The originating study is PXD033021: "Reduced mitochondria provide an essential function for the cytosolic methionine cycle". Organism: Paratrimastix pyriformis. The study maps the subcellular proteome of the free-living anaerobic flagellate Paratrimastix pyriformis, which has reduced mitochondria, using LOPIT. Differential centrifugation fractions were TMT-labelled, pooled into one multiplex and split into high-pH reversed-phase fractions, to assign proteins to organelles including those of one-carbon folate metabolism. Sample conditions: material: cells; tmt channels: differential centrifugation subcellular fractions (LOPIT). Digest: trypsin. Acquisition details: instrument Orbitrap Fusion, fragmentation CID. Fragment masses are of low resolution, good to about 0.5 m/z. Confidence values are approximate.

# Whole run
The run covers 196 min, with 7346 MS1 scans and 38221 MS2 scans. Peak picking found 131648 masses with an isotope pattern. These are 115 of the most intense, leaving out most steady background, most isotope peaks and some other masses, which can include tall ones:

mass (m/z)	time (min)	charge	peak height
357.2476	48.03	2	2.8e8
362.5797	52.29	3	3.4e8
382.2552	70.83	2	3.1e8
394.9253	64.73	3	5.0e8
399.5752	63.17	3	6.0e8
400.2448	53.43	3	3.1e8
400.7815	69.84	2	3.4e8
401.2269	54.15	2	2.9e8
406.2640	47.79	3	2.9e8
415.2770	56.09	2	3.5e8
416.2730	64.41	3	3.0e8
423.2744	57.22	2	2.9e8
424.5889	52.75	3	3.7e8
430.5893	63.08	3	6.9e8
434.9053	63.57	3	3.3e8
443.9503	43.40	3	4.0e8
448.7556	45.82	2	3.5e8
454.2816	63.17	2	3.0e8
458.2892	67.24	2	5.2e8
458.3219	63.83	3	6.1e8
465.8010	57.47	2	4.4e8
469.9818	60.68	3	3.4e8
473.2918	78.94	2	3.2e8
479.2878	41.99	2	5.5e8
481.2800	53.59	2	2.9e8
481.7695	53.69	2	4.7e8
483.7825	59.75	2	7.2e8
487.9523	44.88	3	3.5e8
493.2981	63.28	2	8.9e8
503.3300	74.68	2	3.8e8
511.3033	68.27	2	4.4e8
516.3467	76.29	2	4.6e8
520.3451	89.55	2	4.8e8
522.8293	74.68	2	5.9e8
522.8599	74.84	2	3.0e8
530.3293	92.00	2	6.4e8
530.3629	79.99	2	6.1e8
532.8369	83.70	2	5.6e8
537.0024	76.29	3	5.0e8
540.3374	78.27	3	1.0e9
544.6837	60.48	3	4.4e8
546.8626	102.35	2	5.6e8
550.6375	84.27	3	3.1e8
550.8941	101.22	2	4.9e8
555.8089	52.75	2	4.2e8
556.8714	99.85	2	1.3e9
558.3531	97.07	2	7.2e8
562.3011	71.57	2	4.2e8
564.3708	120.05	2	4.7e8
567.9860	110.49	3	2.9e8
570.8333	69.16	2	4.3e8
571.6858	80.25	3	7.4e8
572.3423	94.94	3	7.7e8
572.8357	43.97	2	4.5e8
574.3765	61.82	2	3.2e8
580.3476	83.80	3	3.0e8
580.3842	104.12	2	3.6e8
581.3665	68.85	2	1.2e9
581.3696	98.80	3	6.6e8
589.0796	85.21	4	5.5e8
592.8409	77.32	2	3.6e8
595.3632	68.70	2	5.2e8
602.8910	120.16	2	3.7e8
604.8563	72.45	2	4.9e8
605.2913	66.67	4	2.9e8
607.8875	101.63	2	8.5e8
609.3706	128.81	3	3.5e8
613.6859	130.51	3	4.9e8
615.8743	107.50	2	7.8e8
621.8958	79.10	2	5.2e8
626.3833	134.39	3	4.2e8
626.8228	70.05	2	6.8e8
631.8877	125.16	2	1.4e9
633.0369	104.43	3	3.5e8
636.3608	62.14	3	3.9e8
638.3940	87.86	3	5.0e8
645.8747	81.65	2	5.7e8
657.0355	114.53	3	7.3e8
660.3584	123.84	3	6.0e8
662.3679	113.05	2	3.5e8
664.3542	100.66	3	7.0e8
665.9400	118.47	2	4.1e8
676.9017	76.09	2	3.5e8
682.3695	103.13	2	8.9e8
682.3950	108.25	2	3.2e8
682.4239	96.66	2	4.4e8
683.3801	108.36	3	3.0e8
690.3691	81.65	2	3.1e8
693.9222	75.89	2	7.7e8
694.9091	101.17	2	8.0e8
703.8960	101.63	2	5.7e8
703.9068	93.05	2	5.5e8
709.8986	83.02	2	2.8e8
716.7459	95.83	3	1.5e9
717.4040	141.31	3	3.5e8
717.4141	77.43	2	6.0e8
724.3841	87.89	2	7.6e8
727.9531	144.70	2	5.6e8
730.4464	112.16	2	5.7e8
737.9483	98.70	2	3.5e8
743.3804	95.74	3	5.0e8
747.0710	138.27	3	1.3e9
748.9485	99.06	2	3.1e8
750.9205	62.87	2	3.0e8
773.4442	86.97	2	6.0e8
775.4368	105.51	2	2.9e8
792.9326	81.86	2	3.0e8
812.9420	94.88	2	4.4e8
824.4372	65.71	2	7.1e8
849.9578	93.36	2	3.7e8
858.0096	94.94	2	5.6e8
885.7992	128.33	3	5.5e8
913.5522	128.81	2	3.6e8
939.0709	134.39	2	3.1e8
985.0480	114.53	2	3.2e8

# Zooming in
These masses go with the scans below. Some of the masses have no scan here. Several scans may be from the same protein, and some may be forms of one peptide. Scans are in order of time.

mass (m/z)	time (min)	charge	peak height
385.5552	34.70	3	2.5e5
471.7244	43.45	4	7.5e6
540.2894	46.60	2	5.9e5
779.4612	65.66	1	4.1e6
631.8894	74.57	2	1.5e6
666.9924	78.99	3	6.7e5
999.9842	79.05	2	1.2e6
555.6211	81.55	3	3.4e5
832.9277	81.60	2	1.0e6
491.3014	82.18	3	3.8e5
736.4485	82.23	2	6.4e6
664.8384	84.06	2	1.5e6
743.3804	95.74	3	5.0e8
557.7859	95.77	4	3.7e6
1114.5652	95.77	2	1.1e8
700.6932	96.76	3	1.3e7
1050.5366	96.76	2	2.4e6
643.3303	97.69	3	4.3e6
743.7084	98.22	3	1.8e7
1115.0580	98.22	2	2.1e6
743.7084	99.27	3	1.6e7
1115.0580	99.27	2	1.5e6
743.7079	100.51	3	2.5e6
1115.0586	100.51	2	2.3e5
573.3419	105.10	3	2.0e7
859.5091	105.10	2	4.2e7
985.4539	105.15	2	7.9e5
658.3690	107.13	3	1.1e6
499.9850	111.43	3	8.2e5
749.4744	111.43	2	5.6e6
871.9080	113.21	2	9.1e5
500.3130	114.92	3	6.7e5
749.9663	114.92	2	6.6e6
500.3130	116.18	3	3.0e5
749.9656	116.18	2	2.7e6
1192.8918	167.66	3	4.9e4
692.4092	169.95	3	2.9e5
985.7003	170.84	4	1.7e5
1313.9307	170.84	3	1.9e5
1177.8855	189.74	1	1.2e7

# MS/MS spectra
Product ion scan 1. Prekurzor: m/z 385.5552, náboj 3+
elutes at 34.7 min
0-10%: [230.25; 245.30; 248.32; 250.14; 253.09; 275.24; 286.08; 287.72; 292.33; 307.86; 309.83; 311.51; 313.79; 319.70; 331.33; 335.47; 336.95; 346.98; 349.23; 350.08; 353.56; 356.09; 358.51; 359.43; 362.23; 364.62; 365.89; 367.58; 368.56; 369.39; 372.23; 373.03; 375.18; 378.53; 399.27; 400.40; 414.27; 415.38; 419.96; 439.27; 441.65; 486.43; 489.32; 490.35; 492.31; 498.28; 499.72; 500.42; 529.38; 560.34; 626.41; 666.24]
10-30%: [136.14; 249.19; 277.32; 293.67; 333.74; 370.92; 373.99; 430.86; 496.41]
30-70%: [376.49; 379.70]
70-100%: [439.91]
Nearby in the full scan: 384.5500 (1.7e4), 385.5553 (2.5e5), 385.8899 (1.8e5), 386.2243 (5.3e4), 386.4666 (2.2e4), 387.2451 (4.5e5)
Peak labels: 376.49 [y1 +K(+229.16)]; 489.32 [y2 +I]; 626.41 [y3 +H]; 439.91 [y5++ +HD]; 293.67 [y5+++]; 496.41 [y6++ +L]; 277.32 [b2 +YL]; 414.27 [b3 +H]; 666.24 [b5 +DH]; 333.74 [b5++]; 430.86 [y5-H2O++]; 249.19 [a2]; 379.70 [parent-H2O+++]; 136.14 [imm Y]; 490.35 [y2 13C]
Sequence: YLHDHIK(+229.16)
How sure: very strong
Lower-ranked matches: nothing close

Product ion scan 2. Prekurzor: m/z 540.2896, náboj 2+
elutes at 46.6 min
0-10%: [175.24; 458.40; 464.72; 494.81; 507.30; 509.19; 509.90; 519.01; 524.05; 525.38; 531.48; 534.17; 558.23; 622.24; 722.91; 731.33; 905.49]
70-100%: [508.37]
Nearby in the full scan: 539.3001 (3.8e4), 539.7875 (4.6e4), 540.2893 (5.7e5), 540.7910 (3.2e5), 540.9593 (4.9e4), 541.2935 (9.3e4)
Peak labels: 175.24 [y1 +R]; 508.37 [y4 +M(+15.99)SV]; 458.40 [b2 +(+229.16)-LD]; 531.48 [parent-H2O++]; 509.19 [y4 13C]
Sequence: (+229.16)-LDNM(+15.99)SVR
How sure: strong
Lower-ranked matches: nothing close

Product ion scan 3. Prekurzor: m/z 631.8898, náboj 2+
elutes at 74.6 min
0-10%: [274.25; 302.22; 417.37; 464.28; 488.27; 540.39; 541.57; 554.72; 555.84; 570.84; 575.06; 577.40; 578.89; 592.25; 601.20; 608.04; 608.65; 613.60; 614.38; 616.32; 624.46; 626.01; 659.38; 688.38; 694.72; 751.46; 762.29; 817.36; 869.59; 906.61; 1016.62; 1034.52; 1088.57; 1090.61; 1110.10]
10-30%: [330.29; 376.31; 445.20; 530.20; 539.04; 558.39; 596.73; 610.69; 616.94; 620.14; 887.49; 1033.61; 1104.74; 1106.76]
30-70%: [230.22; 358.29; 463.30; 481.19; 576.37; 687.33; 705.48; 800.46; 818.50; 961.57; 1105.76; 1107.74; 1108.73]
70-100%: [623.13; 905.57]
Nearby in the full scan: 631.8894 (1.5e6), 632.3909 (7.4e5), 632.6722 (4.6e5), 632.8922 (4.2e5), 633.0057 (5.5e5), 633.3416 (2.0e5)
Peak labels: 376.31 [y1 +K(+229.16)]; 463.30 [y2 +S]; 576.37 [y3 +L]; 705.48 [y4 +E]; 818.50 [y5 +L]; 905.57 [y6 +S]; 445.20 [b2 +(+229.16)-QS]; 687.33 [b4 +LE]; 800.46 [b5 +L]; 887.49 [b6 +S]; 540.39 [b3-H2O]; 869.59 [b6-H2O]; 330.29 [a1]; 417.37 [a2]; 530.20 [a3]; 659.38 [a4]; 358.29 [b1 or y1-H2O]; 558.39 [b3 or y3-H2O]; 623.13 [parent-H2O++]; 464.28 [y2 13C]; 577.40 [y3 13C]; 906.61 [y6 13C]
Sequence: (+229.16)-QSLELSK(+229.16)
How sure: very strong
Lower-ranked matches: nothing close

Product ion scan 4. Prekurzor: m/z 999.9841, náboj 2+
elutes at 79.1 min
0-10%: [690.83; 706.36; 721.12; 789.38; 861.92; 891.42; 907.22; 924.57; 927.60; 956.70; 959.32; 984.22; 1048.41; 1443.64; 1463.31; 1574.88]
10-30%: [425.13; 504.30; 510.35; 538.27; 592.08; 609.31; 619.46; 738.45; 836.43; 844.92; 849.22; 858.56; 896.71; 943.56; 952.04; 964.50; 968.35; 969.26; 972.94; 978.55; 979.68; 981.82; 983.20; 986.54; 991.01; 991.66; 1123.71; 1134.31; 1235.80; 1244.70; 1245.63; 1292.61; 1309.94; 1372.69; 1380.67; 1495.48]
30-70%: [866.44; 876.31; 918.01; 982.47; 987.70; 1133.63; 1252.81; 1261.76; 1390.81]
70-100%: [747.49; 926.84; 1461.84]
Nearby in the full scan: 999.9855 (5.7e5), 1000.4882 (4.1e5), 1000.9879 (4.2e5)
Peak labels: 504.30 [y2 +K(+229.16)Q]; 619.46 [y3 +D]; 747.49 [y5 +GA]; 876.31 [y6 +E]; 1133.63 [y8 +EQ]; 1261.76 [y9 +Q]; 1390.81 [y10 +E]; 1461.84 [y11 +A]; 1574.88 [y12 +I]; 844.92 [y13++ +N]; 425.13 [b3 +YFN]; 538.27 [b4 +I]; 609.31 [b5 +A]; 738.45 [b6 +E]; 866.44 [b7 +Q]; 1123.71 [b9 +EQ]; 1252.81 [b10 +E]; 1380.67 [b12 +GA]; 858.56 [y6-H2O]; 986.54 [y7-H2O]; 1244.70 [y9-NH3]; 1372.69 [y10-H2O]; 978.55 [b8-NH3]; 1292.61 [b11-NH3]; 510.35 [a4]; 991.01 [parent-H2O++]; 979.68 [b8-NH3 13C]; 1245.63 [y9-NH3 13C]
Sequence: YFNIAEQEQEGADK(+229.16)Q
How sure: very strong
Lower-ranked matches: nothing close

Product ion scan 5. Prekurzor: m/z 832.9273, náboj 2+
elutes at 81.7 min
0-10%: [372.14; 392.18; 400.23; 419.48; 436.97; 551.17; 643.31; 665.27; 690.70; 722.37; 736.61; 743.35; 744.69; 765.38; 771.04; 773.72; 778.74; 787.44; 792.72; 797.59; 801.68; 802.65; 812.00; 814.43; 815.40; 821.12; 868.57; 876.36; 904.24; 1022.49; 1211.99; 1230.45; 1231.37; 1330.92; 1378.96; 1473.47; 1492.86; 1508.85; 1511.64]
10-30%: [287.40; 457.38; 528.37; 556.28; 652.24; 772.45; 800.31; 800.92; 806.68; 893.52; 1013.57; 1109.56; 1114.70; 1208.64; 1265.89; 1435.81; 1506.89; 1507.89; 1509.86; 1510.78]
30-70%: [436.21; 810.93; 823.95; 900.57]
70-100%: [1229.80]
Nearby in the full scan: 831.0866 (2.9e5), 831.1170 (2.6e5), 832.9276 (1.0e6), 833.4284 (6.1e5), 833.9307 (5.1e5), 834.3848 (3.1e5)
Peak labels: 436.21 [y3 +TC(+57.02)R]; 551.17 [y4 +D]; 652.24 [y5 +T]; 765.38 [y6 +L]; 893.52 [y7 +Q]; 1022.49 [y8 +E]; 1109.56 [y9 +S]; 1208.64 [y10 +V]; 1265.89 [y11 +G]; 1378.96 [y12 +L]; 287.40 [b1 +(+229.16)-G]; 400.23 [b2 +L]; 457.38 [b3 +G]; 556.28 [b4 +V]; 643.31 [b5 +S]; 772.45 [b6 +E]; 900.57 [b7 +Q]; 1013.57 [b8 +L]; 1114.70 [b9 +T]; 1229.80 [b10 +D]; 1330.92 [b11 +T]; 876.36 [y7-NH3]; 528.37 [a4]; 823.95 [parent-H2O++]
Sequence: (+229.16)-GLGVSEQLTDTC(+57.02)R
How sure: very strong
Lower-ranked matches: nothing close

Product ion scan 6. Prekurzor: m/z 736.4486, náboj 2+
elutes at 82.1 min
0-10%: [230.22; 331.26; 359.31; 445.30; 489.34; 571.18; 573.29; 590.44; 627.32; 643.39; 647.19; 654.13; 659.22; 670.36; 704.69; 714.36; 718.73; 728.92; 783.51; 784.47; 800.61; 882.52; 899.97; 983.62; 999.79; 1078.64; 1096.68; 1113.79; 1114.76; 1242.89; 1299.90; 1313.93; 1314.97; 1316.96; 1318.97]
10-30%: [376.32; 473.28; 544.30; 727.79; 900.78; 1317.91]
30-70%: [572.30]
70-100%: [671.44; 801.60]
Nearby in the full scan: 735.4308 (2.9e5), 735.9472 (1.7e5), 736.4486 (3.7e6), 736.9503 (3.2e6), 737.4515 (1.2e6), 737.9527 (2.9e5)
Peak labels: 376.32 [y1 +K(+229.16)]; 489.34 [y2 +L]; 590.44 [y3 +T]; 801.60 [y5 +PN]; 900.78 [y6 +V]; 999.79 [y7 +V]; 1113.79 [y8 +N]; 473.28 [b2 +(+229.16)-EN]; 572.30 [b3 +V]; 671.44 [b4 +V]; 882.52 [b6 +PN]; 983.62 [b7 +T]; 783.51 [y5-H2O]; 1078.64 [b8-H2O]; 331.26 [a1]; 445.30 [a2]; 544.30 [a3]; 643.39 [a4]; 727.79 [parent-H2O++]; 573.29 [b3 13C]; 1114.76 [y8 13C]
Sequence: (+229.16)-ENVVPNTLK(+229.16)
How sure: very strong
Lower-ranked matches: nothing close

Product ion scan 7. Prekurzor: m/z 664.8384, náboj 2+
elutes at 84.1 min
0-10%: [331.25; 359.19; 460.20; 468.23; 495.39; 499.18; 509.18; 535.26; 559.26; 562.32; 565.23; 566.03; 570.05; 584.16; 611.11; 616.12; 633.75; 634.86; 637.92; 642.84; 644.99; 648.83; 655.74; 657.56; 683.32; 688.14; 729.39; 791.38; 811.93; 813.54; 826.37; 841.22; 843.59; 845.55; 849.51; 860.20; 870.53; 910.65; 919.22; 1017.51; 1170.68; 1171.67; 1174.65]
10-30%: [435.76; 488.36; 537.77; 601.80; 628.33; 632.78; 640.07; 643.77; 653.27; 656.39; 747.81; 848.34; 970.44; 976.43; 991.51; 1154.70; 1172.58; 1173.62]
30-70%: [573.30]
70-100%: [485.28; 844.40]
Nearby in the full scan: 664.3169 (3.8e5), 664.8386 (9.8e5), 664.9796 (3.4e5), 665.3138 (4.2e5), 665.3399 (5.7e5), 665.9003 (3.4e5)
Peak labels: 485.28 [y3 +FYR]; 970.44 [y7]; 359.19 [b1 +(+229.16)-E]; 488.36 [b2 +E]; 729.39 [b4 +QL]; 844.40 [b5 +D]; 991.51 [b6 +F]; 1154.70 [b7 +Y]; 468.23 [y3-NH3]; 826.37 [b5-H2O]; 331.25 [a1]; 460.20 [a2]; 655.74 [parent-H2O++]; 845.55 [b5 13C]
Sequence: (+229.16)-EEQLDFYR
How sure: very strong
Lower-ranked matches: nothing close

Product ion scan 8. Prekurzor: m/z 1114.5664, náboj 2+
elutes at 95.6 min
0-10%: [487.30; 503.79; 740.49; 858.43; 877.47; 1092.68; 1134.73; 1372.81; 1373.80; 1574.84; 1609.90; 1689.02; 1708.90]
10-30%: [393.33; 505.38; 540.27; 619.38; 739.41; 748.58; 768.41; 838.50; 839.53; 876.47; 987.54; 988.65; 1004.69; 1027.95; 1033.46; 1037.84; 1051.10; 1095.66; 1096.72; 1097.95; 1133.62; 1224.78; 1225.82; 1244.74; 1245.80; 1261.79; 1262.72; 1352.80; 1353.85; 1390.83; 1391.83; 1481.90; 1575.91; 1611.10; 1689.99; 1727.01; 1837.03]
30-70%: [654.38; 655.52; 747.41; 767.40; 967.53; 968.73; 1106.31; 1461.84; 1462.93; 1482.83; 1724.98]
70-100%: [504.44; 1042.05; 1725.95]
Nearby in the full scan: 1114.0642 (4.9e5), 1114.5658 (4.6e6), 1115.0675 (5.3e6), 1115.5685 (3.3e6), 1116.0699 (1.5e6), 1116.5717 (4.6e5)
Relative to scan 4, the neutral mass is about 229.16 Da heavier. The peaks in common include that scan's y3, y5, y6, y8, y9, y10, y11 and y12. Shifted by that mass: that scan's b3 to 654.38, b4 to 767.40, b5 to 838.50, b6 to 967.53, b7 to 1095.66.
Peak labels: 504.44 [y2 +K(+229.16)Q]; 619.38 [y3 +D]; 747.41 [y5 +GA]; 876.47 [y6 +E]; 1004.69 [y7 +Q]; 1133.62 [y8 +E]; 1261.79 [y9 +Q]; 1390.83 [y10 +E]; 1461.84 [y11 +A]; 1574.84 [y12 +I]; 1689.02 [y13 +N]; 393.33 [b1 +(+229.16)-Y]; 540.27 [b2 +F]; 654.38 [b3 +N]; 767.40 [b4 +I]; 838.50 [b5 +A]; 967.53 [b6 +E]; 1095.66 [b7 +Q]; 1224.78 [b8 +E]; 1352.80 [b9 +Q]; 1481.90 [b10 +E]; 1609.90 [b12 +GA]; 1724.98 [b13 +D]; 858.43 [y6-H2O]; 987.54 [y7-NH3]; 1244.74 [y9-NH3]; 1372.81 [y10-H2O]; 1373.80 [y10-NH3]; 739.41 [a4]; 505.38 [y2 13C]; 748.58 [y5 13C]; 768.41 [b4 13C]; 839.53 [b5 13C]; 877.47 [y6 13C]; 988.65 [y7-NH3 13C]; 1134.73 [y8 13C]; 1245.80 [y9-NH3 13C]; 1262.72 [y9 13C]; 1391.83 [y10 13C]; 1462.93 [y11 13C]
Sequence: (+229.16)-YFNIAEQEQEGADK(+229.16)Q
How sure: very strong
Lower-ranked matches: nothing close

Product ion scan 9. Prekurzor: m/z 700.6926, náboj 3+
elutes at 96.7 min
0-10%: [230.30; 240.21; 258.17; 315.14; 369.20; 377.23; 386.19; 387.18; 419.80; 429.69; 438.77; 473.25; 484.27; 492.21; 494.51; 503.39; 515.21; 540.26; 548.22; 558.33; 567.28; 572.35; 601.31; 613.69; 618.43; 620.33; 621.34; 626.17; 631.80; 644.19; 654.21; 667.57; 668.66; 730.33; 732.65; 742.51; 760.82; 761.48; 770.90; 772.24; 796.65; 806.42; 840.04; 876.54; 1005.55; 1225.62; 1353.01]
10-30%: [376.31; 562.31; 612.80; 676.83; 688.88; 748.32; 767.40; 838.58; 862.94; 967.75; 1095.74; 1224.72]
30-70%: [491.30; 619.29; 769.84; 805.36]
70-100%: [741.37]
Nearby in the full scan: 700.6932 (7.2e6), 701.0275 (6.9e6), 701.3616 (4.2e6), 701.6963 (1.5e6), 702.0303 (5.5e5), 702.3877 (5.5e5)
Against scan 8, the neutral mass is about 128.06 Da lighter. Recurring here: that scan's b2, b4, b5, b6, b7 and b8. Moved by the same mass: that scan's y2 to 376.31 (y1 here), y3 to 491.30 (y2 here), y5 to 619.29 (y4 here), y6 to 748.32 (y5 here), y7 to 876.54 (y6 here).
Peak labels: 376.31 [y1 +K(+229.16)]; 491.30 [y2 +D]; 562.31 [y3 +A]; 619.29 [y4 +G]; 748.32 [y5 +E]; 876.54 [y6 +Q]; 438.77 [y6++]; 1005.55 [y7 +E]; 503.39 [y7++]; 567.28 [y8++ +Q]; 631.80 [y9++ +E]; 667.57 [y10++ +A]; 540.26 [b2 +(+229.16)-YF]; 767.40 [b4 +NI]; 838.58 [b5 +A]; 967.75 [b6 +E]; 1095.74 [b7 +Q]; 1224.72 [b8 +E]; 612.80 [b8++]; 676.83 [b9++ +Q]; 741.37 [b10++ +E]; 769.84 [b11++ +G]; 805.36 [b12++ +A]; 862.94 [b13++ +D]; 473.25 [y2-H2O]; 601.31 [y4-H2O]; 730.33 [y5-H2O]; 732.65 [b10-H2O++]; 377.23 [y1 13C]; 492.21 [y2 13C]; 620.33 [y4 13C]; 1225.62 [b8 13C]
Sequence: (+229.16)-YFNIAEQEQEGADK(+229.16)
How sure: very strong
Lower-ranked matches: nothing close

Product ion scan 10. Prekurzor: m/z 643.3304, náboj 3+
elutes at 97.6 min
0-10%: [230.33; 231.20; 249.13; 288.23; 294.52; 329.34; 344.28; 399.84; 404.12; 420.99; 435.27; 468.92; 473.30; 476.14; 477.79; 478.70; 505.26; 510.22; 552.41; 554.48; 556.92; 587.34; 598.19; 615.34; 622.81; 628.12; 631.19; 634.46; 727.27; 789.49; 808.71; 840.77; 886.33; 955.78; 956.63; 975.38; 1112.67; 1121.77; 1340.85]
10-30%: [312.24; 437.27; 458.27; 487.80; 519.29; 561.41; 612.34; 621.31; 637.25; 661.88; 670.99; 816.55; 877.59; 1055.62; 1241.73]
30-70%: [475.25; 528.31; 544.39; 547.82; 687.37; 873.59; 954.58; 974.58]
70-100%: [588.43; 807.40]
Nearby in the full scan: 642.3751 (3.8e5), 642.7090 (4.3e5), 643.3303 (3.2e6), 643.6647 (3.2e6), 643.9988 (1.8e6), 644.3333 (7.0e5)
Peak labels: 312.24 [y2 +HR]; 475.25 [y3 +Y]; 588.43 [y4 +L]; 687.37 [y5 +V]; 344.28 [y5++]; 816.55 [y6 +E]; 873.59 [y7 +G]; 437.27 [y7++]; 974.58 [y8 +T]; 487.80 [y8++]; 1121.77 [y9 +F]; 561.41 [y9++]; 329.34 [b1 +(+229.16)-V]; 587.34 [b3 +EE]; 807.40 [b5 +GY]; 954.58 [b6 +F]; 1055.62 [b7 +T]; 528.31 [b7++]; 1112.67 [b8 +G]; 556.92 [b8++]; 1241.73 [b9 +E]; 621.31 [b9++]; 1340.85 [b10 +V]; 670.99 [b10++]; 877.59 [b13++ +LYH]; 552.41 [y9-H2O++]; 789.49 [b5-H2O]; 519.29 [b7-H2O++]; 547.82 [b8-H2O++]; 612.34 [b9-H2O++]; 661.88 [b10-H2O++]; 458.27 [b2 or y3-NH3]; 476.14 [y3 13C]; 975.38 [y8 13C]
Sequence: (+229.16)-VEEGYFTGEVLYHR
How sure: very strong
Lower-ranked matches: nothing close

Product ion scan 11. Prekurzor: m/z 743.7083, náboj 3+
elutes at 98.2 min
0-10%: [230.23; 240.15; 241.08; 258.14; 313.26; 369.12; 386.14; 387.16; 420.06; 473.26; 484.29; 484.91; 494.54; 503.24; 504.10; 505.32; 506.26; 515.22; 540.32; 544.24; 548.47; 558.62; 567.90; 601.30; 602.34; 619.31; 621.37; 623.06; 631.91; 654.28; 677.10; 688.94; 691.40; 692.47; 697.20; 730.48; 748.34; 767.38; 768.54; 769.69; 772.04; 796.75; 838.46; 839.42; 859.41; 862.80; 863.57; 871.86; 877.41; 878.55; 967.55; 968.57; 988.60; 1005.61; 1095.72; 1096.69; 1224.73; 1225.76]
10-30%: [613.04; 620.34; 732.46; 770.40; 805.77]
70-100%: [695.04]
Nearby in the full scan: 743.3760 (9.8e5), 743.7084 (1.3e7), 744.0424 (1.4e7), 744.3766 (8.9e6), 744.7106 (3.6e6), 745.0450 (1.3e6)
Relative to scan 8, this peptide measures about 0.98 Da heavier. Shared peaks include scan 8's b2, b3, b4, b5, b6 and b8.
Peak labels: 505.32 [y2 +K(+229.16)Q(+0.98)]; 620.34 [y3 +D]; 691.40 [y4 +A]; 877.41 [y6 +EG]; 1005.61 [y7 +Q]; 503.24 [y7++]; 567.90 [y8++ +E]; 631.91 [y9++ +Q]; 540.32 [b2 +(+229.16)-YF]; 654.28 [b3 +N]; 767.38 [b4 +I]; 838.46 [b5 +A]; 967.55 [b6 +E]; 548.47 [b7++ +Q]; 1224.73 [b8 +E]; 613.04 [b8++]; 805.77 [b12++]; 695.04 [b14+++ +DK(+229.16)]; 730.48 [y5-H2O]; 506.26 [y2 13C]; 621.37 [y3 13C]; 692.47 [y4 13C]; 768.54 [b4 13C]; 878.55 [y6 13C]; 968.57 [b6 13C]; 1225.76 [b8 13C]
Sequence: (+229.16)-YFNIAEQEQEGADK(+229.16)Q(+0.98)
How sure: very strong
Lower-ranked matches: nothing close

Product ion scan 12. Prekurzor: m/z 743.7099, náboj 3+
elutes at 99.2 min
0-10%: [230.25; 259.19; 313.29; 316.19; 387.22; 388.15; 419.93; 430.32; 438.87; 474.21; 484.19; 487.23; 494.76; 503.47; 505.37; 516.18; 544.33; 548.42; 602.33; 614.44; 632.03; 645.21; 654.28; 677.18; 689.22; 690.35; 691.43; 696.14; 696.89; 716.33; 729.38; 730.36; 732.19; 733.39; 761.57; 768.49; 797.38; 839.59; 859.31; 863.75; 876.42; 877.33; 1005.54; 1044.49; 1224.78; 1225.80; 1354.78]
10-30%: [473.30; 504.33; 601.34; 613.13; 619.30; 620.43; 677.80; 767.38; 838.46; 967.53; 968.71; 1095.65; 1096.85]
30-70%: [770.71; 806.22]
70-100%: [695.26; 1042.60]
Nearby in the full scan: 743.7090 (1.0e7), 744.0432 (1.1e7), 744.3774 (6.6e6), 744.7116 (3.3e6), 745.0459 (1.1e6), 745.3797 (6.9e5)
Same precursor as scan 11. A modification may sit on another residue here, which would move the fragments between the two sites. Recurring here: that scan's b5, b6, b7++, b8++, b12++, y7, y7++ and y9++.
Peak labels: 504.33 [y2 +K(+229.16)Q]; 619.30 [y3 +D]; 690.35 [y4 +A]; 876.42 [y6 +EG]; 438.87 [y6++]; 1005.54 [y7 +Q(+0.98)]; 503.47 [y7++]; 632.03 [y9++ +QE]; 654.28 [b3 +(+229.16)-YFN]; 767.38 [b4 +I]; 838.46 [b5 +A]; 967.53 [b6 +E]; 1095.65 [b7 +Q]; 548.42 [b7++]; 613.13 [b8++ +E]; 677.80 [b9++ +Q(+0.98)]; 770.71 [b11++ +EG]; 806.22 [b12++ +A]; 601.34 [y3-H2O]; 729.38 [y5-H2O]; 730.36 [y5-NH3]; 505.37 [y2 13C]; 620.43 [y3 13C]; 691.43 [y4 13C]; 768.49 [b4 13C]; 839.59 [b5 13C]; 877.33 [y6 13C]
Sequence: (+229.16)-YFNIAEQEQ(+0.98)EGADK(+229.16)Q
How sure: very strong
Lower-ranked matches: nothing close

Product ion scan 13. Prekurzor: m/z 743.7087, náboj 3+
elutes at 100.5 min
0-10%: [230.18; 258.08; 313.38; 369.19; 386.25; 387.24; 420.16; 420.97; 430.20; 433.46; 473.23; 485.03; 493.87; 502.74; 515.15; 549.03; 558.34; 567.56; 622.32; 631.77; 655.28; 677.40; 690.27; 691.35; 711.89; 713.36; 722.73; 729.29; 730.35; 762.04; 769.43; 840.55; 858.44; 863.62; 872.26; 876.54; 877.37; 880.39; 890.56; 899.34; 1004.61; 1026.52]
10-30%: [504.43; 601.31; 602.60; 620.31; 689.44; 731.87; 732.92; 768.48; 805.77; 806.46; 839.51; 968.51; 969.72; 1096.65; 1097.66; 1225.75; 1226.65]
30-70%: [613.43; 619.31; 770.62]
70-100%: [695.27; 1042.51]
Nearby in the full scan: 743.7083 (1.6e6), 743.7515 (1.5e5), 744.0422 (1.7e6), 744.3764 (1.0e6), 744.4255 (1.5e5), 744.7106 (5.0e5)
Same precursor as scan 11, but 2 min later. A modification may sit on another residue here, which would move the fragments between the two sites. The peaks in common include that scan's b8++, b12++ and y8++.
Peak labels: 504.43 [y2 +K(+229.16)Q]; 619.31 [y3 +D]; 876.54 [y6 +EGA]; 1004.61 [y7 +Q]; 502.74 [y7++]; 567.56 [y8++ +E]; 655.28 [b3 +(+229.16)-YFN(+0.98)]; 768.48 [b4 +I]; 839.51 [b5 +A]; 968.51 [b6 +E]; 485.03 [b6++]; 1096.65 [b7 +Q]; 549.03 [b7++]; 1225.75 [b8 +E]; 613.43 [b8++]; 677.40 [b9++ +Q]; 770.62 [b11++ +EG]; 805.77 [b12++ +A]; 863.62 [b13++ +D]; 1042.51 [b14++ +K(+229.16)]; 601.31 [y3-H2O]; 858.44 [y6-H2O]; 493.87 [y7-H2O++]; 558.34 [y8-H2O++]; 622.32 [y9-H2O++]; 732.92 [b10-H2O++]; 620.31 [y3 13C]; 840.55 [b5 13C]; 877.37 [y6 13C]; 1097.66 [b7 13C]
Sequence: (+229.16)-YFN(+0.98)IAEQEQEGADK(+229.16)Q
How sure: strong
Lower-ranked matches: nothing close

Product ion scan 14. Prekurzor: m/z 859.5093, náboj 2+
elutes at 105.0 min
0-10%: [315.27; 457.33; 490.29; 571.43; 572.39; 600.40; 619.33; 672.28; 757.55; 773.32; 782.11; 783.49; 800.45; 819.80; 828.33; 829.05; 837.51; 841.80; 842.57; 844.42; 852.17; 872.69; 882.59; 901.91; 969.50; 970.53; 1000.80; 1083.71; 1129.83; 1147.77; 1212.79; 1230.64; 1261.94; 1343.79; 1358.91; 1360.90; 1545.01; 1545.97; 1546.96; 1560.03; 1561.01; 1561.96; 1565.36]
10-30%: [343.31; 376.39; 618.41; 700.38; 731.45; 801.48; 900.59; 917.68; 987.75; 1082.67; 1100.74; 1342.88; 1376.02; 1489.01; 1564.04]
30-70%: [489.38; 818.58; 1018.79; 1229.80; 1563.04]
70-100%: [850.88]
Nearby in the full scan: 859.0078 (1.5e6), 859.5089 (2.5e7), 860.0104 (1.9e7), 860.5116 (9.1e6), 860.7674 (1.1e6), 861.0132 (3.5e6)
Peak labels: 376.39 [y1 +K(+229.16)]; 489.38 [y2 +L]; 618.41 [y3 +E]; 731.45 [y4 +I]; 818.58 [y5 +S]; 917.68 [y6 +V]; 1018.79 [y7 +T]; 1147.77 [y8 +E]; 1261.94 [y9 +N]; 1376.02 [y10 +N]; 343.31 [b1 +(+229.16)-L]; 457.33 [b2 +N]; 571.43 [b3 +N]; 700.38 [b4 +E]; 801.48 [b5 +T]; 900.59 [b6 +V]; 987.75 [b7 +S]; 1100.74 [b8 +I]; 1229.80 [b9 +E]; 1342.88 [b10 +L]; 600.40 [y3-H2O]; 800.45 [y5-H2O]; 1000.80 [y7-H2O]; 1129.83 [y8-H2O]; 1358.91 [y10-NH3]; 783.49 [b5-H2O]; 882.59 [b6-H2O]; 969.50 [b7-H2O]; 1082.67 [b8-H2O]; 1212.79 [b9-NH3]; 315.27 [a1]; 672.28 [a4]; 872.69 [a6]; 850.88 [parent-H2O++]; 490.29 [y2 13C]; 572.39 [b3 13C]; 619.33 [y3 13C]; 1230.64 [b9 13C]; 1343.79 [b10 13C]
Sequence: (+229.16)-LNNETVSIELK(+229.16)
How sure: very strong
Lower-ranked matches: nothing close

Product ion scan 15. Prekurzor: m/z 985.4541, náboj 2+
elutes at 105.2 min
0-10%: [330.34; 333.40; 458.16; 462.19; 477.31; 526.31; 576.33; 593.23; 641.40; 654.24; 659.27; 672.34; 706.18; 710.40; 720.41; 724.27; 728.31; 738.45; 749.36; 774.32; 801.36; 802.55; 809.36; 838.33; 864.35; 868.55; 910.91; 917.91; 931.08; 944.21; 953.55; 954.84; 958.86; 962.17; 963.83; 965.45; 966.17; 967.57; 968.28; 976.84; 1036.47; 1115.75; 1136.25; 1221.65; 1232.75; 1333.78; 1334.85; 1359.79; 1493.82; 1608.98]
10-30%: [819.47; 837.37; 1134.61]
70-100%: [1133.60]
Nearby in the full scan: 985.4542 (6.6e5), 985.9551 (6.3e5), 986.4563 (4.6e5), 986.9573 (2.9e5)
Peak labels: 593.23 [y5]; 749.36 [y7 +GV]; 864.35 [y8 +D]; 965.45 [y9 +T]; 1133.60 [y11 +PA]; 1232.75 [y12 +V]; 1333.78 [y13 +T]; 1493.82 [y14 +C(+57.02)]; 837.37 [b7]; 576.33 [y5-NH3]; 1115.75 [y11-H2O]; 720.41 [b6-H2O]; 819.47 [b7-H2O]; 809.36 [a7]; 838.33 [b7 13C]; 1134.61 [y11 13C]; 1334.85 [y13 13C]
Sequence: FTLDC(+57.02)TVPATDGVMEASR
How sure: very strong
Lower-ranked matches: nothing close

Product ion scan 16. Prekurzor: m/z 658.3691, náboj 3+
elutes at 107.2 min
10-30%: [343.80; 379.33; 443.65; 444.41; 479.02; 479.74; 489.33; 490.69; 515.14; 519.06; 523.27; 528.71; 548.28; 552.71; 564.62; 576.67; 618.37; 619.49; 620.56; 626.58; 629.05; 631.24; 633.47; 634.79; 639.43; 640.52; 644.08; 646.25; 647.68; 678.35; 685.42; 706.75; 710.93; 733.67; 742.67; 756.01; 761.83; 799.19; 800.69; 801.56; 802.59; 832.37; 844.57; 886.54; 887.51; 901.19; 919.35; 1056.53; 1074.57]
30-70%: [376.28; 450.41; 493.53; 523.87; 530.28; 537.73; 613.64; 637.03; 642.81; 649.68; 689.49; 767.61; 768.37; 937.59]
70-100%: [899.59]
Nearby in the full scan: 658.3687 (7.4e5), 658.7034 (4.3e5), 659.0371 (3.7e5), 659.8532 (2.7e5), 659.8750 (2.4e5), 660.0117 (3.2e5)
Peak labels: 376.28 [y1 +K(+229.16)]; 489.33 [y2 +L]; 618.37 [y3 +E]; 689.49 [y4 +A]; 802.59 [y5 +I]; 899.59 [y6 +P]; 450.41 [y6++]; 519.06 [y7++ +H]; 937.59 [b6]; 1074.57 [b7 +H]; 537.73 [b7++]; 642.81 [b9++ +PI]; 1056.53 [b7-H2O]; 678.35 [b3 or b10++]
Sequence: (+229.16)-DFWATSHPIAELK(+229.16)
How sure: very strong
Lower-ranked matches: nothing close

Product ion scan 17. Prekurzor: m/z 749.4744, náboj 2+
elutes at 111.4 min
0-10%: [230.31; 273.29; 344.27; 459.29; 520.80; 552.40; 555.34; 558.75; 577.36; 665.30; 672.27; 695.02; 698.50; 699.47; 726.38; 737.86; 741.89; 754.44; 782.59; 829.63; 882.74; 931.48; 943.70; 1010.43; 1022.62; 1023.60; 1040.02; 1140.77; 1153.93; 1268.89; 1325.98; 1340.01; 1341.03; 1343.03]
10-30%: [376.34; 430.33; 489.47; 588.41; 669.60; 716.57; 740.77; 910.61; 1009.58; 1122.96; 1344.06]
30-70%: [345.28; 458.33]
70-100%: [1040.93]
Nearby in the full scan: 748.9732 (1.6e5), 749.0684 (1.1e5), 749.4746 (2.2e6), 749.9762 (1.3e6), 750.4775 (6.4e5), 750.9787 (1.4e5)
Peak labels: 376.34 [y1 +K(+229.16)]; 489.47 [y2 +I]; 588.41 [y3 +V]; 716.57 [y4 +Q]; 829.63 [y5 +L]; 943.70 [y6 +N]; 1040.93 [y7 +P]; 520.80 [y7++]; 1153.93 [y8 +I]; 577.36 [y8++]; 345.28 [b1 +(+229.16)-D]; 458.33 [b2 +I]; 669.60 [b4 +PN]; 782.59 [b5 +L]; 910.61 [b6 +Q]; 1009.58 [b7 +V]; 699.47 [y4-NH3]; 1023.60 [y7-NH3]; 430.33 [a2]; 740.77 [parent-H2O++]; 459.29 [b2 13C]; 1010.43 [b7 13C]
Sequence: (+229.16)-DIPNLQVIK(+229.16)
How sure: very strong
Lower-ranked matches: nothing close

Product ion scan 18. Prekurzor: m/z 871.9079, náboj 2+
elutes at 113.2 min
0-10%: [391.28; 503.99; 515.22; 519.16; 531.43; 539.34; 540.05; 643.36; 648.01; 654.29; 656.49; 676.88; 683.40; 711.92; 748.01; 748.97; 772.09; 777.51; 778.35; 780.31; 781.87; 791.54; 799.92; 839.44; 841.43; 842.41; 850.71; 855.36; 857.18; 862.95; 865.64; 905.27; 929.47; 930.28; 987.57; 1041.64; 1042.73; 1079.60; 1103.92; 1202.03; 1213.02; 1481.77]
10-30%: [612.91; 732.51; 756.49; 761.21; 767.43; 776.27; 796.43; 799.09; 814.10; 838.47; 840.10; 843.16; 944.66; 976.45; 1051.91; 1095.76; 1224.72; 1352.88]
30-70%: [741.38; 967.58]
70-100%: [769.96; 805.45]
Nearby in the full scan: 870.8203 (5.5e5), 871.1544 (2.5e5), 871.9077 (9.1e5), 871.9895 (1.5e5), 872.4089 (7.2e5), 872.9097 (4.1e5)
Against scan 9, the neutral mass is about 357.25 Da lighter. Recurring here: scan 9's b4, b5, b6, b7 and b8. Shifted by that mass: scan 9's y5 to 391.28 (y4 here), y6 to 519.16 (y5 here).
Peak labels: 391.28 [y4]; 519.16 [y5 +Q]; 776.27 [y7 +QE]; 905.27 [y8 +E]; 976.45 [y9 +A]; 654.29 [b3 +(+229.16)-YFN]; 767.43 [b4 +I]; 838.47 [b5 +A]; 967.58 [b6 +E]; 1095.76 [b7 +Q]; 1224.72 [b8 +E]; 1352.88 [b9 +Q]; 1481.77 [b10 +E]; 862.95 [parent-H2O++]; 839.44 [b5 13C]
Sequence: (+229.16)-YFNIAEQEQEGAD
How sure: very strong
Lower-ranked matches: nothing close

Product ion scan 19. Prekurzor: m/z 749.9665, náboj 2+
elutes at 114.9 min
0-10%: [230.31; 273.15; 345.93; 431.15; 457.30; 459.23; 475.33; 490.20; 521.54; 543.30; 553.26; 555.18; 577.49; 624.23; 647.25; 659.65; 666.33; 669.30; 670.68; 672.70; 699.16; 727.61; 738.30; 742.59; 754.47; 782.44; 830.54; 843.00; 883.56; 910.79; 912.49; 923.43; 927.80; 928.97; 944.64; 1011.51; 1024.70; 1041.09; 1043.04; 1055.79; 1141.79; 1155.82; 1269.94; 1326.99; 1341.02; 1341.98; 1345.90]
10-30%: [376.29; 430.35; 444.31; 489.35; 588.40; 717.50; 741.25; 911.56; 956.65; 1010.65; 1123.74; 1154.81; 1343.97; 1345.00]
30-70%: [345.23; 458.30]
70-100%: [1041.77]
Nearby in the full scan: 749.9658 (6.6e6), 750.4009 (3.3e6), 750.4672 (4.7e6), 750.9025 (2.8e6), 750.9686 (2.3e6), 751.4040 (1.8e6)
Against scan 17, the neutral mass is about 0.98 Da heavier. The peaks in common include that scan's b1, b2, b4, b5, y1, y2 and y3.
Peak labels: 376.29 [y1 +K(+229.16)]; 489.35 [y2 +I]; 588.40 [y3 +V]; 717.50 [y4 +Q(+0.98)]; 830.54 [y5 +L]; 944.64 [y6 +N]; 1041.77 [y7 +P]; 521.54 [y7++]; 1154.81 [y8 +I]; 345.23 [b1 +(+229.16)-D]; 458.30 [b2 +I]; 669.30 [b4 +PN]; 782.44 [b5 +L]; 911.56 [b6 +Q(+0.98)]; 1010.65 [b7 +V]; 1123.74 [b8 +I]; 1024.70 [y7-NH3]; 430.35 [a2]; 883.56 [a6]; 741.25 [parent-H2O++]; 459.23 [b2 13C]; 490.20 [y2 13C]; 912.49 [b6 13C]; 1011.51 [b7 13C]; 1155.82 [y8 13C]
Sequence: (+229.16)-DIPNLQ(+0.98)VIK(+229.16)
How sure: very strong
Lower-ranked matches: nothing close

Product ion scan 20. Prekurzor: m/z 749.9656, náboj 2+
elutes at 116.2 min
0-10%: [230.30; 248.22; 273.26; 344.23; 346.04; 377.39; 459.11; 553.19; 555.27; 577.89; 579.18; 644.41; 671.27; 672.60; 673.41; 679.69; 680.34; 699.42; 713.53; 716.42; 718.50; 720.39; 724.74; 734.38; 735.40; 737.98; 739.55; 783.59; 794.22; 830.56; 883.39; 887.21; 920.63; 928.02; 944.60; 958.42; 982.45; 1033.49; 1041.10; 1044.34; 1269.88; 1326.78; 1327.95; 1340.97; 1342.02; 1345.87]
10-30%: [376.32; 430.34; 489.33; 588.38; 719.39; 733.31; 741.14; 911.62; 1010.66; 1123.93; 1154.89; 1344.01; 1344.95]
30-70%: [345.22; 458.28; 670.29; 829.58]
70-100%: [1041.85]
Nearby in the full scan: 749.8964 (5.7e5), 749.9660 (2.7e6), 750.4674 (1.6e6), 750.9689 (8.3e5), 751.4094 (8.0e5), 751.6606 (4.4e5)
Same precursor as scan 19. A modification may sit on another residue here, which would move the fragments between the two sites. The peaks in common include that scan's b7, b8, y1, y2, y3, y6, y7 and y8.
Peak labels: 376.32 [y1 +K(+229.16)]; 489.33 [y2 +I]; 588.38 [y3 +V]; 716.42 [y4 +Q]; 829.58 [y5 +L]; 944.60 [y6 +N(+0.98)]; 1041.85 [y7 +P]; 1154.89 [y8 +I]; 345.22 [b1 +(+229.16)-D]; 458.28 [b2 +I]; 670.29 [b4 +PN(+0.98)]; 783.59 [b5 +L]; 911.62 [b6 +Q]; 1010.66 [b7 +V]; 1123.93 [b8 +I]; 699.42 [y4-NH3]; 430.34 [a2]; 741.14 [parent-H2O++]; 377.39 [y1 13C]; 459.11 [b2 13C]; 671.27 [b4 13C]; 830.56 [y5 13C]
Sequence: (+229.16)-DIPN(+0.98)LQVIK(+229.16)
How sure: very strong
Lower-ranked matches: nothing close

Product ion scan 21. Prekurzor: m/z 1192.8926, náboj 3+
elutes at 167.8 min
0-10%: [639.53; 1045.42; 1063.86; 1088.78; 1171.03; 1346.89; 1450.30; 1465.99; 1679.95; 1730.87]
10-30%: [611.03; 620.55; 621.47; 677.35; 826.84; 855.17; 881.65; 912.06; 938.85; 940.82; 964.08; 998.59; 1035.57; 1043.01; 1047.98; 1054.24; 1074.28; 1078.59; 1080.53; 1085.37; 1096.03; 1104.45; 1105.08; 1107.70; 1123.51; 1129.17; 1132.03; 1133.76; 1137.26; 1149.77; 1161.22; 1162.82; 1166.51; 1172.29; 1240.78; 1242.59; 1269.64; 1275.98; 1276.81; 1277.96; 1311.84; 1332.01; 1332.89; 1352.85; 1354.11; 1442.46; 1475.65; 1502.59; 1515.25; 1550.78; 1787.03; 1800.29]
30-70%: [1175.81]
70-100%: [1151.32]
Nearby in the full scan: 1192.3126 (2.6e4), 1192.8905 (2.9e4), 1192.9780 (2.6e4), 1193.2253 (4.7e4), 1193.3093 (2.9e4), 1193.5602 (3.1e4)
Peak labels: no assignments
Sequence: no confident match

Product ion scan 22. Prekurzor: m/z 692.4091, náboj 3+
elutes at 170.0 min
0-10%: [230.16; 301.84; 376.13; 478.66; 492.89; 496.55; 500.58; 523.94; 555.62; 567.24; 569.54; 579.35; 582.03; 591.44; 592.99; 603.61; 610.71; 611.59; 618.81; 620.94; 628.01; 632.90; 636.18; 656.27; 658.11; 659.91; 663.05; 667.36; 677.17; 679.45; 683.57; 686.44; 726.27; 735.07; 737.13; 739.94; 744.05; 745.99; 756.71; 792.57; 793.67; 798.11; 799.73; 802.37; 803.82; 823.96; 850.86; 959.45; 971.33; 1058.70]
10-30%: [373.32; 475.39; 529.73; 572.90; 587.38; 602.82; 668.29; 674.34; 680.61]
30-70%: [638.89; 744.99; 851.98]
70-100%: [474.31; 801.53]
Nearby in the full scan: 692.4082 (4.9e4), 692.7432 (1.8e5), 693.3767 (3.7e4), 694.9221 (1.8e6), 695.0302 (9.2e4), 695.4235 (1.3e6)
Peak labels: 373.32 [y3 +PTR]; 474.31 [y4 +T]; 587.38 [y5 +L]; 686.44 [y6 +V]; 1058.70 [b8]; 529.73 [b8++]; 638.89 [b10++ +FA]; 744.99 [b12++ +LV]; 801.53 [b13++ +L]; 851.98 [b14++ +T]; 475.39 [y4 13C]
Sequence: (+229.16)-LAVEPYGVFALVLTPTR
How sure: very strong
Lower-ranked matches: nothing close

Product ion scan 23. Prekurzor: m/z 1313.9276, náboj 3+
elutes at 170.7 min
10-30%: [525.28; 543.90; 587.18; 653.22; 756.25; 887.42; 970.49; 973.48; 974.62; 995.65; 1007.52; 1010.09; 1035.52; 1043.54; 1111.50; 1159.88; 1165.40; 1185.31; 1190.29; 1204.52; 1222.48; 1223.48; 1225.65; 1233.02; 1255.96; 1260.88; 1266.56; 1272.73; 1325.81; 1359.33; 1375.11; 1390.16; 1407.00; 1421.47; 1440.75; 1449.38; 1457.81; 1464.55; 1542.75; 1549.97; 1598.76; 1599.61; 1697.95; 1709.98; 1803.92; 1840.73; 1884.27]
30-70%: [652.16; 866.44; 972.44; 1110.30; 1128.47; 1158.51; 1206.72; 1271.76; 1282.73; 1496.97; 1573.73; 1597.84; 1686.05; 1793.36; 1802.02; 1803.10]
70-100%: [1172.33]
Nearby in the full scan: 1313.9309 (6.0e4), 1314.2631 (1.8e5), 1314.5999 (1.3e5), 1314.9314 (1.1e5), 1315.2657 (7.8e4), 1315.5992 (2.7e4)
Peak labels: 652.16 [y4]; 866.44 [y6 +DV]; 995.65 [y7 +E]; 1110.30 [y8 +D]; 1496.97 [y12]; 1597.84 [y13 +T]; 970.49 [y16++ +DQV]; 1128.47 [y19++ +EDA]; 1449.38 [y25++]; 972.44 [b8]; 1043.54 [b9 +A]; 1158.51 [b10 +D]; 1271.76 [b11 +L]; 1457.81 [b13 +DA]; 1686.05 [b15 +DL]; 1172.33 [b21++]; 1222.48 [b22++ +T]; 1359.33 [b25++ +GDT]; 1802.02 [b32++]; 1233.02 [y21-H2O++]; 653.22 [y4 13C]; 973.48 [b8 13C]; 1272.73 [b11 13C]
Sequence: (+229.16)-GGEAAEDLADLDADLEDADQVTGDTLDEDVQWYR
How sure: strong
Lower-ranked matches: nothing close

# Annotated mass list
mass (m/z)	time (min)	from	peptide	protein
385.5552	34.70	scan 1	YLHDHIK(+229.16)	Large ribosomal subunit protein eL22 (A0ABQ8UVK2)
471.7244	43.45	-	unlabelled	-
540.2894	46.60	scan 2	(+229.16)-LDNM(+15.99)SVR	Small nuclear ribonucleoprotein Sm D1 (A0ABQ8UAQ5)
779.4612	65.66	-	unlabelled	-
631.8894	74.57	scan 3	(+229.16)-QSLELSK(+229.16)	DEAD-box ATP-dependent RNA helicase 36 (A0ABQ8UUC5)
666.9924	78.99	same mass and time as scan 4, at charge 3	YFNIAEQEQEGADK(+229.16)Q	Large ribosomal subunit protein eL22 (A0ABQ8UVK2)
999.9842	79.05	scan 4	YFNIAEQEQEGADK(+229.16)Q	Large ribosomal subunit protein eL22 (A0ABQ8UVK2)
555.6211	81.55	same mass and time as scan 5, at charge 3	(+229.16)-GLGVSEQLTDTC(+57.02)R	DEAD-box ATP-dependent RNA helicase 36 (A0ABQ8UUC5)
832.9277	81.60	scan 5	(+229.16)-GLGVSEQLTDTC(+57.02)R	DEAD-box ATP-dependent RNA helicase 36 (A0ABQ8UUC5)
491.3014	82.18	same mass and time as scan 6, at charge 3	(+229.16)-ENVVPNTLK(+229.16)	40S ribosomal protein S10 (A0ABQ8UG20)
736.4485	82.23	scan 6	(+229.16)-ENVVPNTLK(+229.16)	40S ribosomal protein S10 (A0ABQ8UG20)
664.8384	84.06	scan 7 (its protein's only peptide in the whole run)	(+229.16)-EEQLDFYR	EIF5-mimic protein (A0ABQ8UFZ7) (rests on one peptide)
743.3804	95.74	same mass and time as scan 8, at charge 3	(+229.16)-YFNIAEQEQEGADK(+229.16)Q	Large ribosomal subunit protein eL22 (A0ABQ8UVK2)
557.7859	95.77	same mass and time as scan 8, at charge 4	(+229.16)-YFNIAEQEQEGADK(+229.16)Q	Large ribosomal subunit protein eL22 (A0ABQ8UVK2)
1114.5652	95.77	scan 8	(+229.16)-YFNIAEQEQEGADK(+229.16)Q	Large ribosomal subunit protein eL22 (A0ABQ8UVK2)
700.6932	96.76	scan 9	(+229.16)-YFNIAEQEQEGADK(+229.16)	Large ribosomal subunit protein eL22 (A0ABQ8UVK2)
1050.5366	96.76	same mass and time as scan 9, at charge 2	(+229.16)-YFNIAEQEQEGADK(+229.16)	Large ribosomal subunit protein eL22 (A0ABQ8UVK2)
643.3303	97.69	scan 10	(+229.16)-VEEGYFTGEVLYHR	Small nuclear ribonucleoprotein Sm D1 (A0ABQ8UAQ5)
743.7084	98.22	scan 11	(+229.16)-YFNIAEQEQEGADK(+229.16)Q(+0.98)	Large ribosomal subunit protein eL22 (A0ABQ8UVK2)
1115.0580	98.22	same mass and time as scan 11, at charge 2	(+229.16)-YFNIAEQEQEGADK(+229.16)Q(+0.98)	Large ribosomal subunit protein eL22 (A0ABQ8UVK2)
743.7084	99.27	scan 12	(+229.16)-YFNIAEQEQ(+0.98)EGADK(+229.16)Q	Large ribosomal subunit protein eL22 (A0ABQ8UVK2)
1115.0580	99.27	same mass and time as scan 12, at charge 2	(+229.16)-YFNIAEQEQ(+0.98)EGADK(+229.16)Q	Large ribosomal subunit protein eL22 (A0ABQ8UVK2)
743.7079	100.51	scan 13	(+229.16)-YFN(+0.98)IAEQEQEGADK(+229.16)Q	Large ribosomal subunit protein eL22 (A0ABQ8UVK2)
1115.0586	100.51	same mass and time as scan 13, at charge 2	(+229.16)-YFN(+0.98)IAEQEQEGADK(+229.16)Q	Large ribosomal subunit protein eL22 (A0ABQ8UVK2)
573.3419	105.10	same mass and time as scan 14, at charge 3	(+229.16)-LNNETVSIELK(+229.16)	Small nuclear ribonucleoprotein Sm D1 (A0ABQ8UAQ5)
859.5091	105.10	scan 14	(+229.16)-LNNETVSIELK(+229.16)	Small nuclear ribonucleoprotein Sm D1 (A0ABQ8UAQ5)
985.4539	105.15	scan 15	FTLDC(+57.02)TVPATDGVMEASR	Large ribosomal subunit protein eL22 (A0ABQ8UVK2)
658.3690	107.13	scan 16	(+229.16)-DFWATSHPIAELK(+229.16)	40S ribosomal protein S10 (A0ABQ8UG20)
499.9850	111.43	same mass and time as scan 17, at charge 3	(+229.16)-DIPNLQVIK(+229.16)	40S ribosomal protein S10 (A0ABQ8UG20)
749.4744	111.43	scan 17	(+229.16)-DIPNLQVIK(+229.16)	40S ribosomal protein S10 (A0ABQ8UG20)
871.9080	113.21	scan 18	(+229.16)-YFNIAEQEQEGAD	Large ribosomal subunit protein eL22 (A0ABQ8UVK2)
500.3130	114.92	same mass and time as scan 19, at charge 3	(+229.16)-DIPNLQ(+0.98)VIK(+229.16)	40S ribosomal protein S10 (A0ABQ8UG20)
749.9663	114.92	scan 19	(+229.16)-DIPNLQ(+0.98)VIK(+229.16)	40S ribosomal protein S10 (A0ABQ8UG20)
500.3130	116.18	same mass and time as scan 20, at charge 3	(+229.16)-DIPN(+0.98)LQVIK(+229.16)	40S ribosomal protein S10 (A0ABQ8UG20)
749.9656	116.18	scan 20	(+229.16)-DIPN(+0.98)LQVIK(+229.16)	40S ribosomal protein S10 (A0ABQ8UG20)
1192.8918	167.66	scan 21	unlabelled	-
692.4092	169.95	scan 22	(+229.16)-LAVEPYGVFALVLTPTR	DEAD-box ATP-dependent RNA helicase 36 (A0ABQ8UUC5)
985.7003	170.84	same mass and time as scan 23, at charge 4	(+229.16)-GGEAAEDLADLDADLEDADQVTGDTLDEDVQWYR	Small nuclear ribonucleoprotein Sm D1 (A0ABQ8UAQ5)
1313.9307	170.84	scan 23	(+229.16)-GGEAAEDLADLDADLEDADQVTGDTLDEDVQWYR	Small nuclear ribonucleoprotein Sm D1 (A0ABQ8UAQ5)
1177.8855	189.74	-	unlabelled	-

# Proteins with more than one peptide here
- Scans 1, 4, 8, 9, 11, 12, 13, 15 and 18: 5 peptides of Large ribosomal subunit protein eL22 (PAPYR_1076, A0ABQ8UVK2). These scans cover residues 15-32, 36-42 and 107-121 of its 121 residues.
- Scans 2, 10, 14 and 23: 4 peptides of Small nuclear ribonucleoprotein Sm D1 (PAPYR_10527, A0ABQ8UAQ5). These scans cover residues 41-54, 139-172, 268-278 and 313-319 of its 389 residues.
- Scans 3, 5 and 22: 3 peptides of DEAD-box ATP-dependent RNA helicase 36 (PAPYR_1200, A0ABQ8UUC5). These scans cover residues 39-51, 97-113 and 146-152 of its 935 residues.
- Scans 6, 16, 17, 19 and 20: 3 peptides of 40S ribosomal protein S10 (PAPYR_6032, A0ABQ8UG20). These scans cover residues 94-115 and 155-163 of its 221 residues.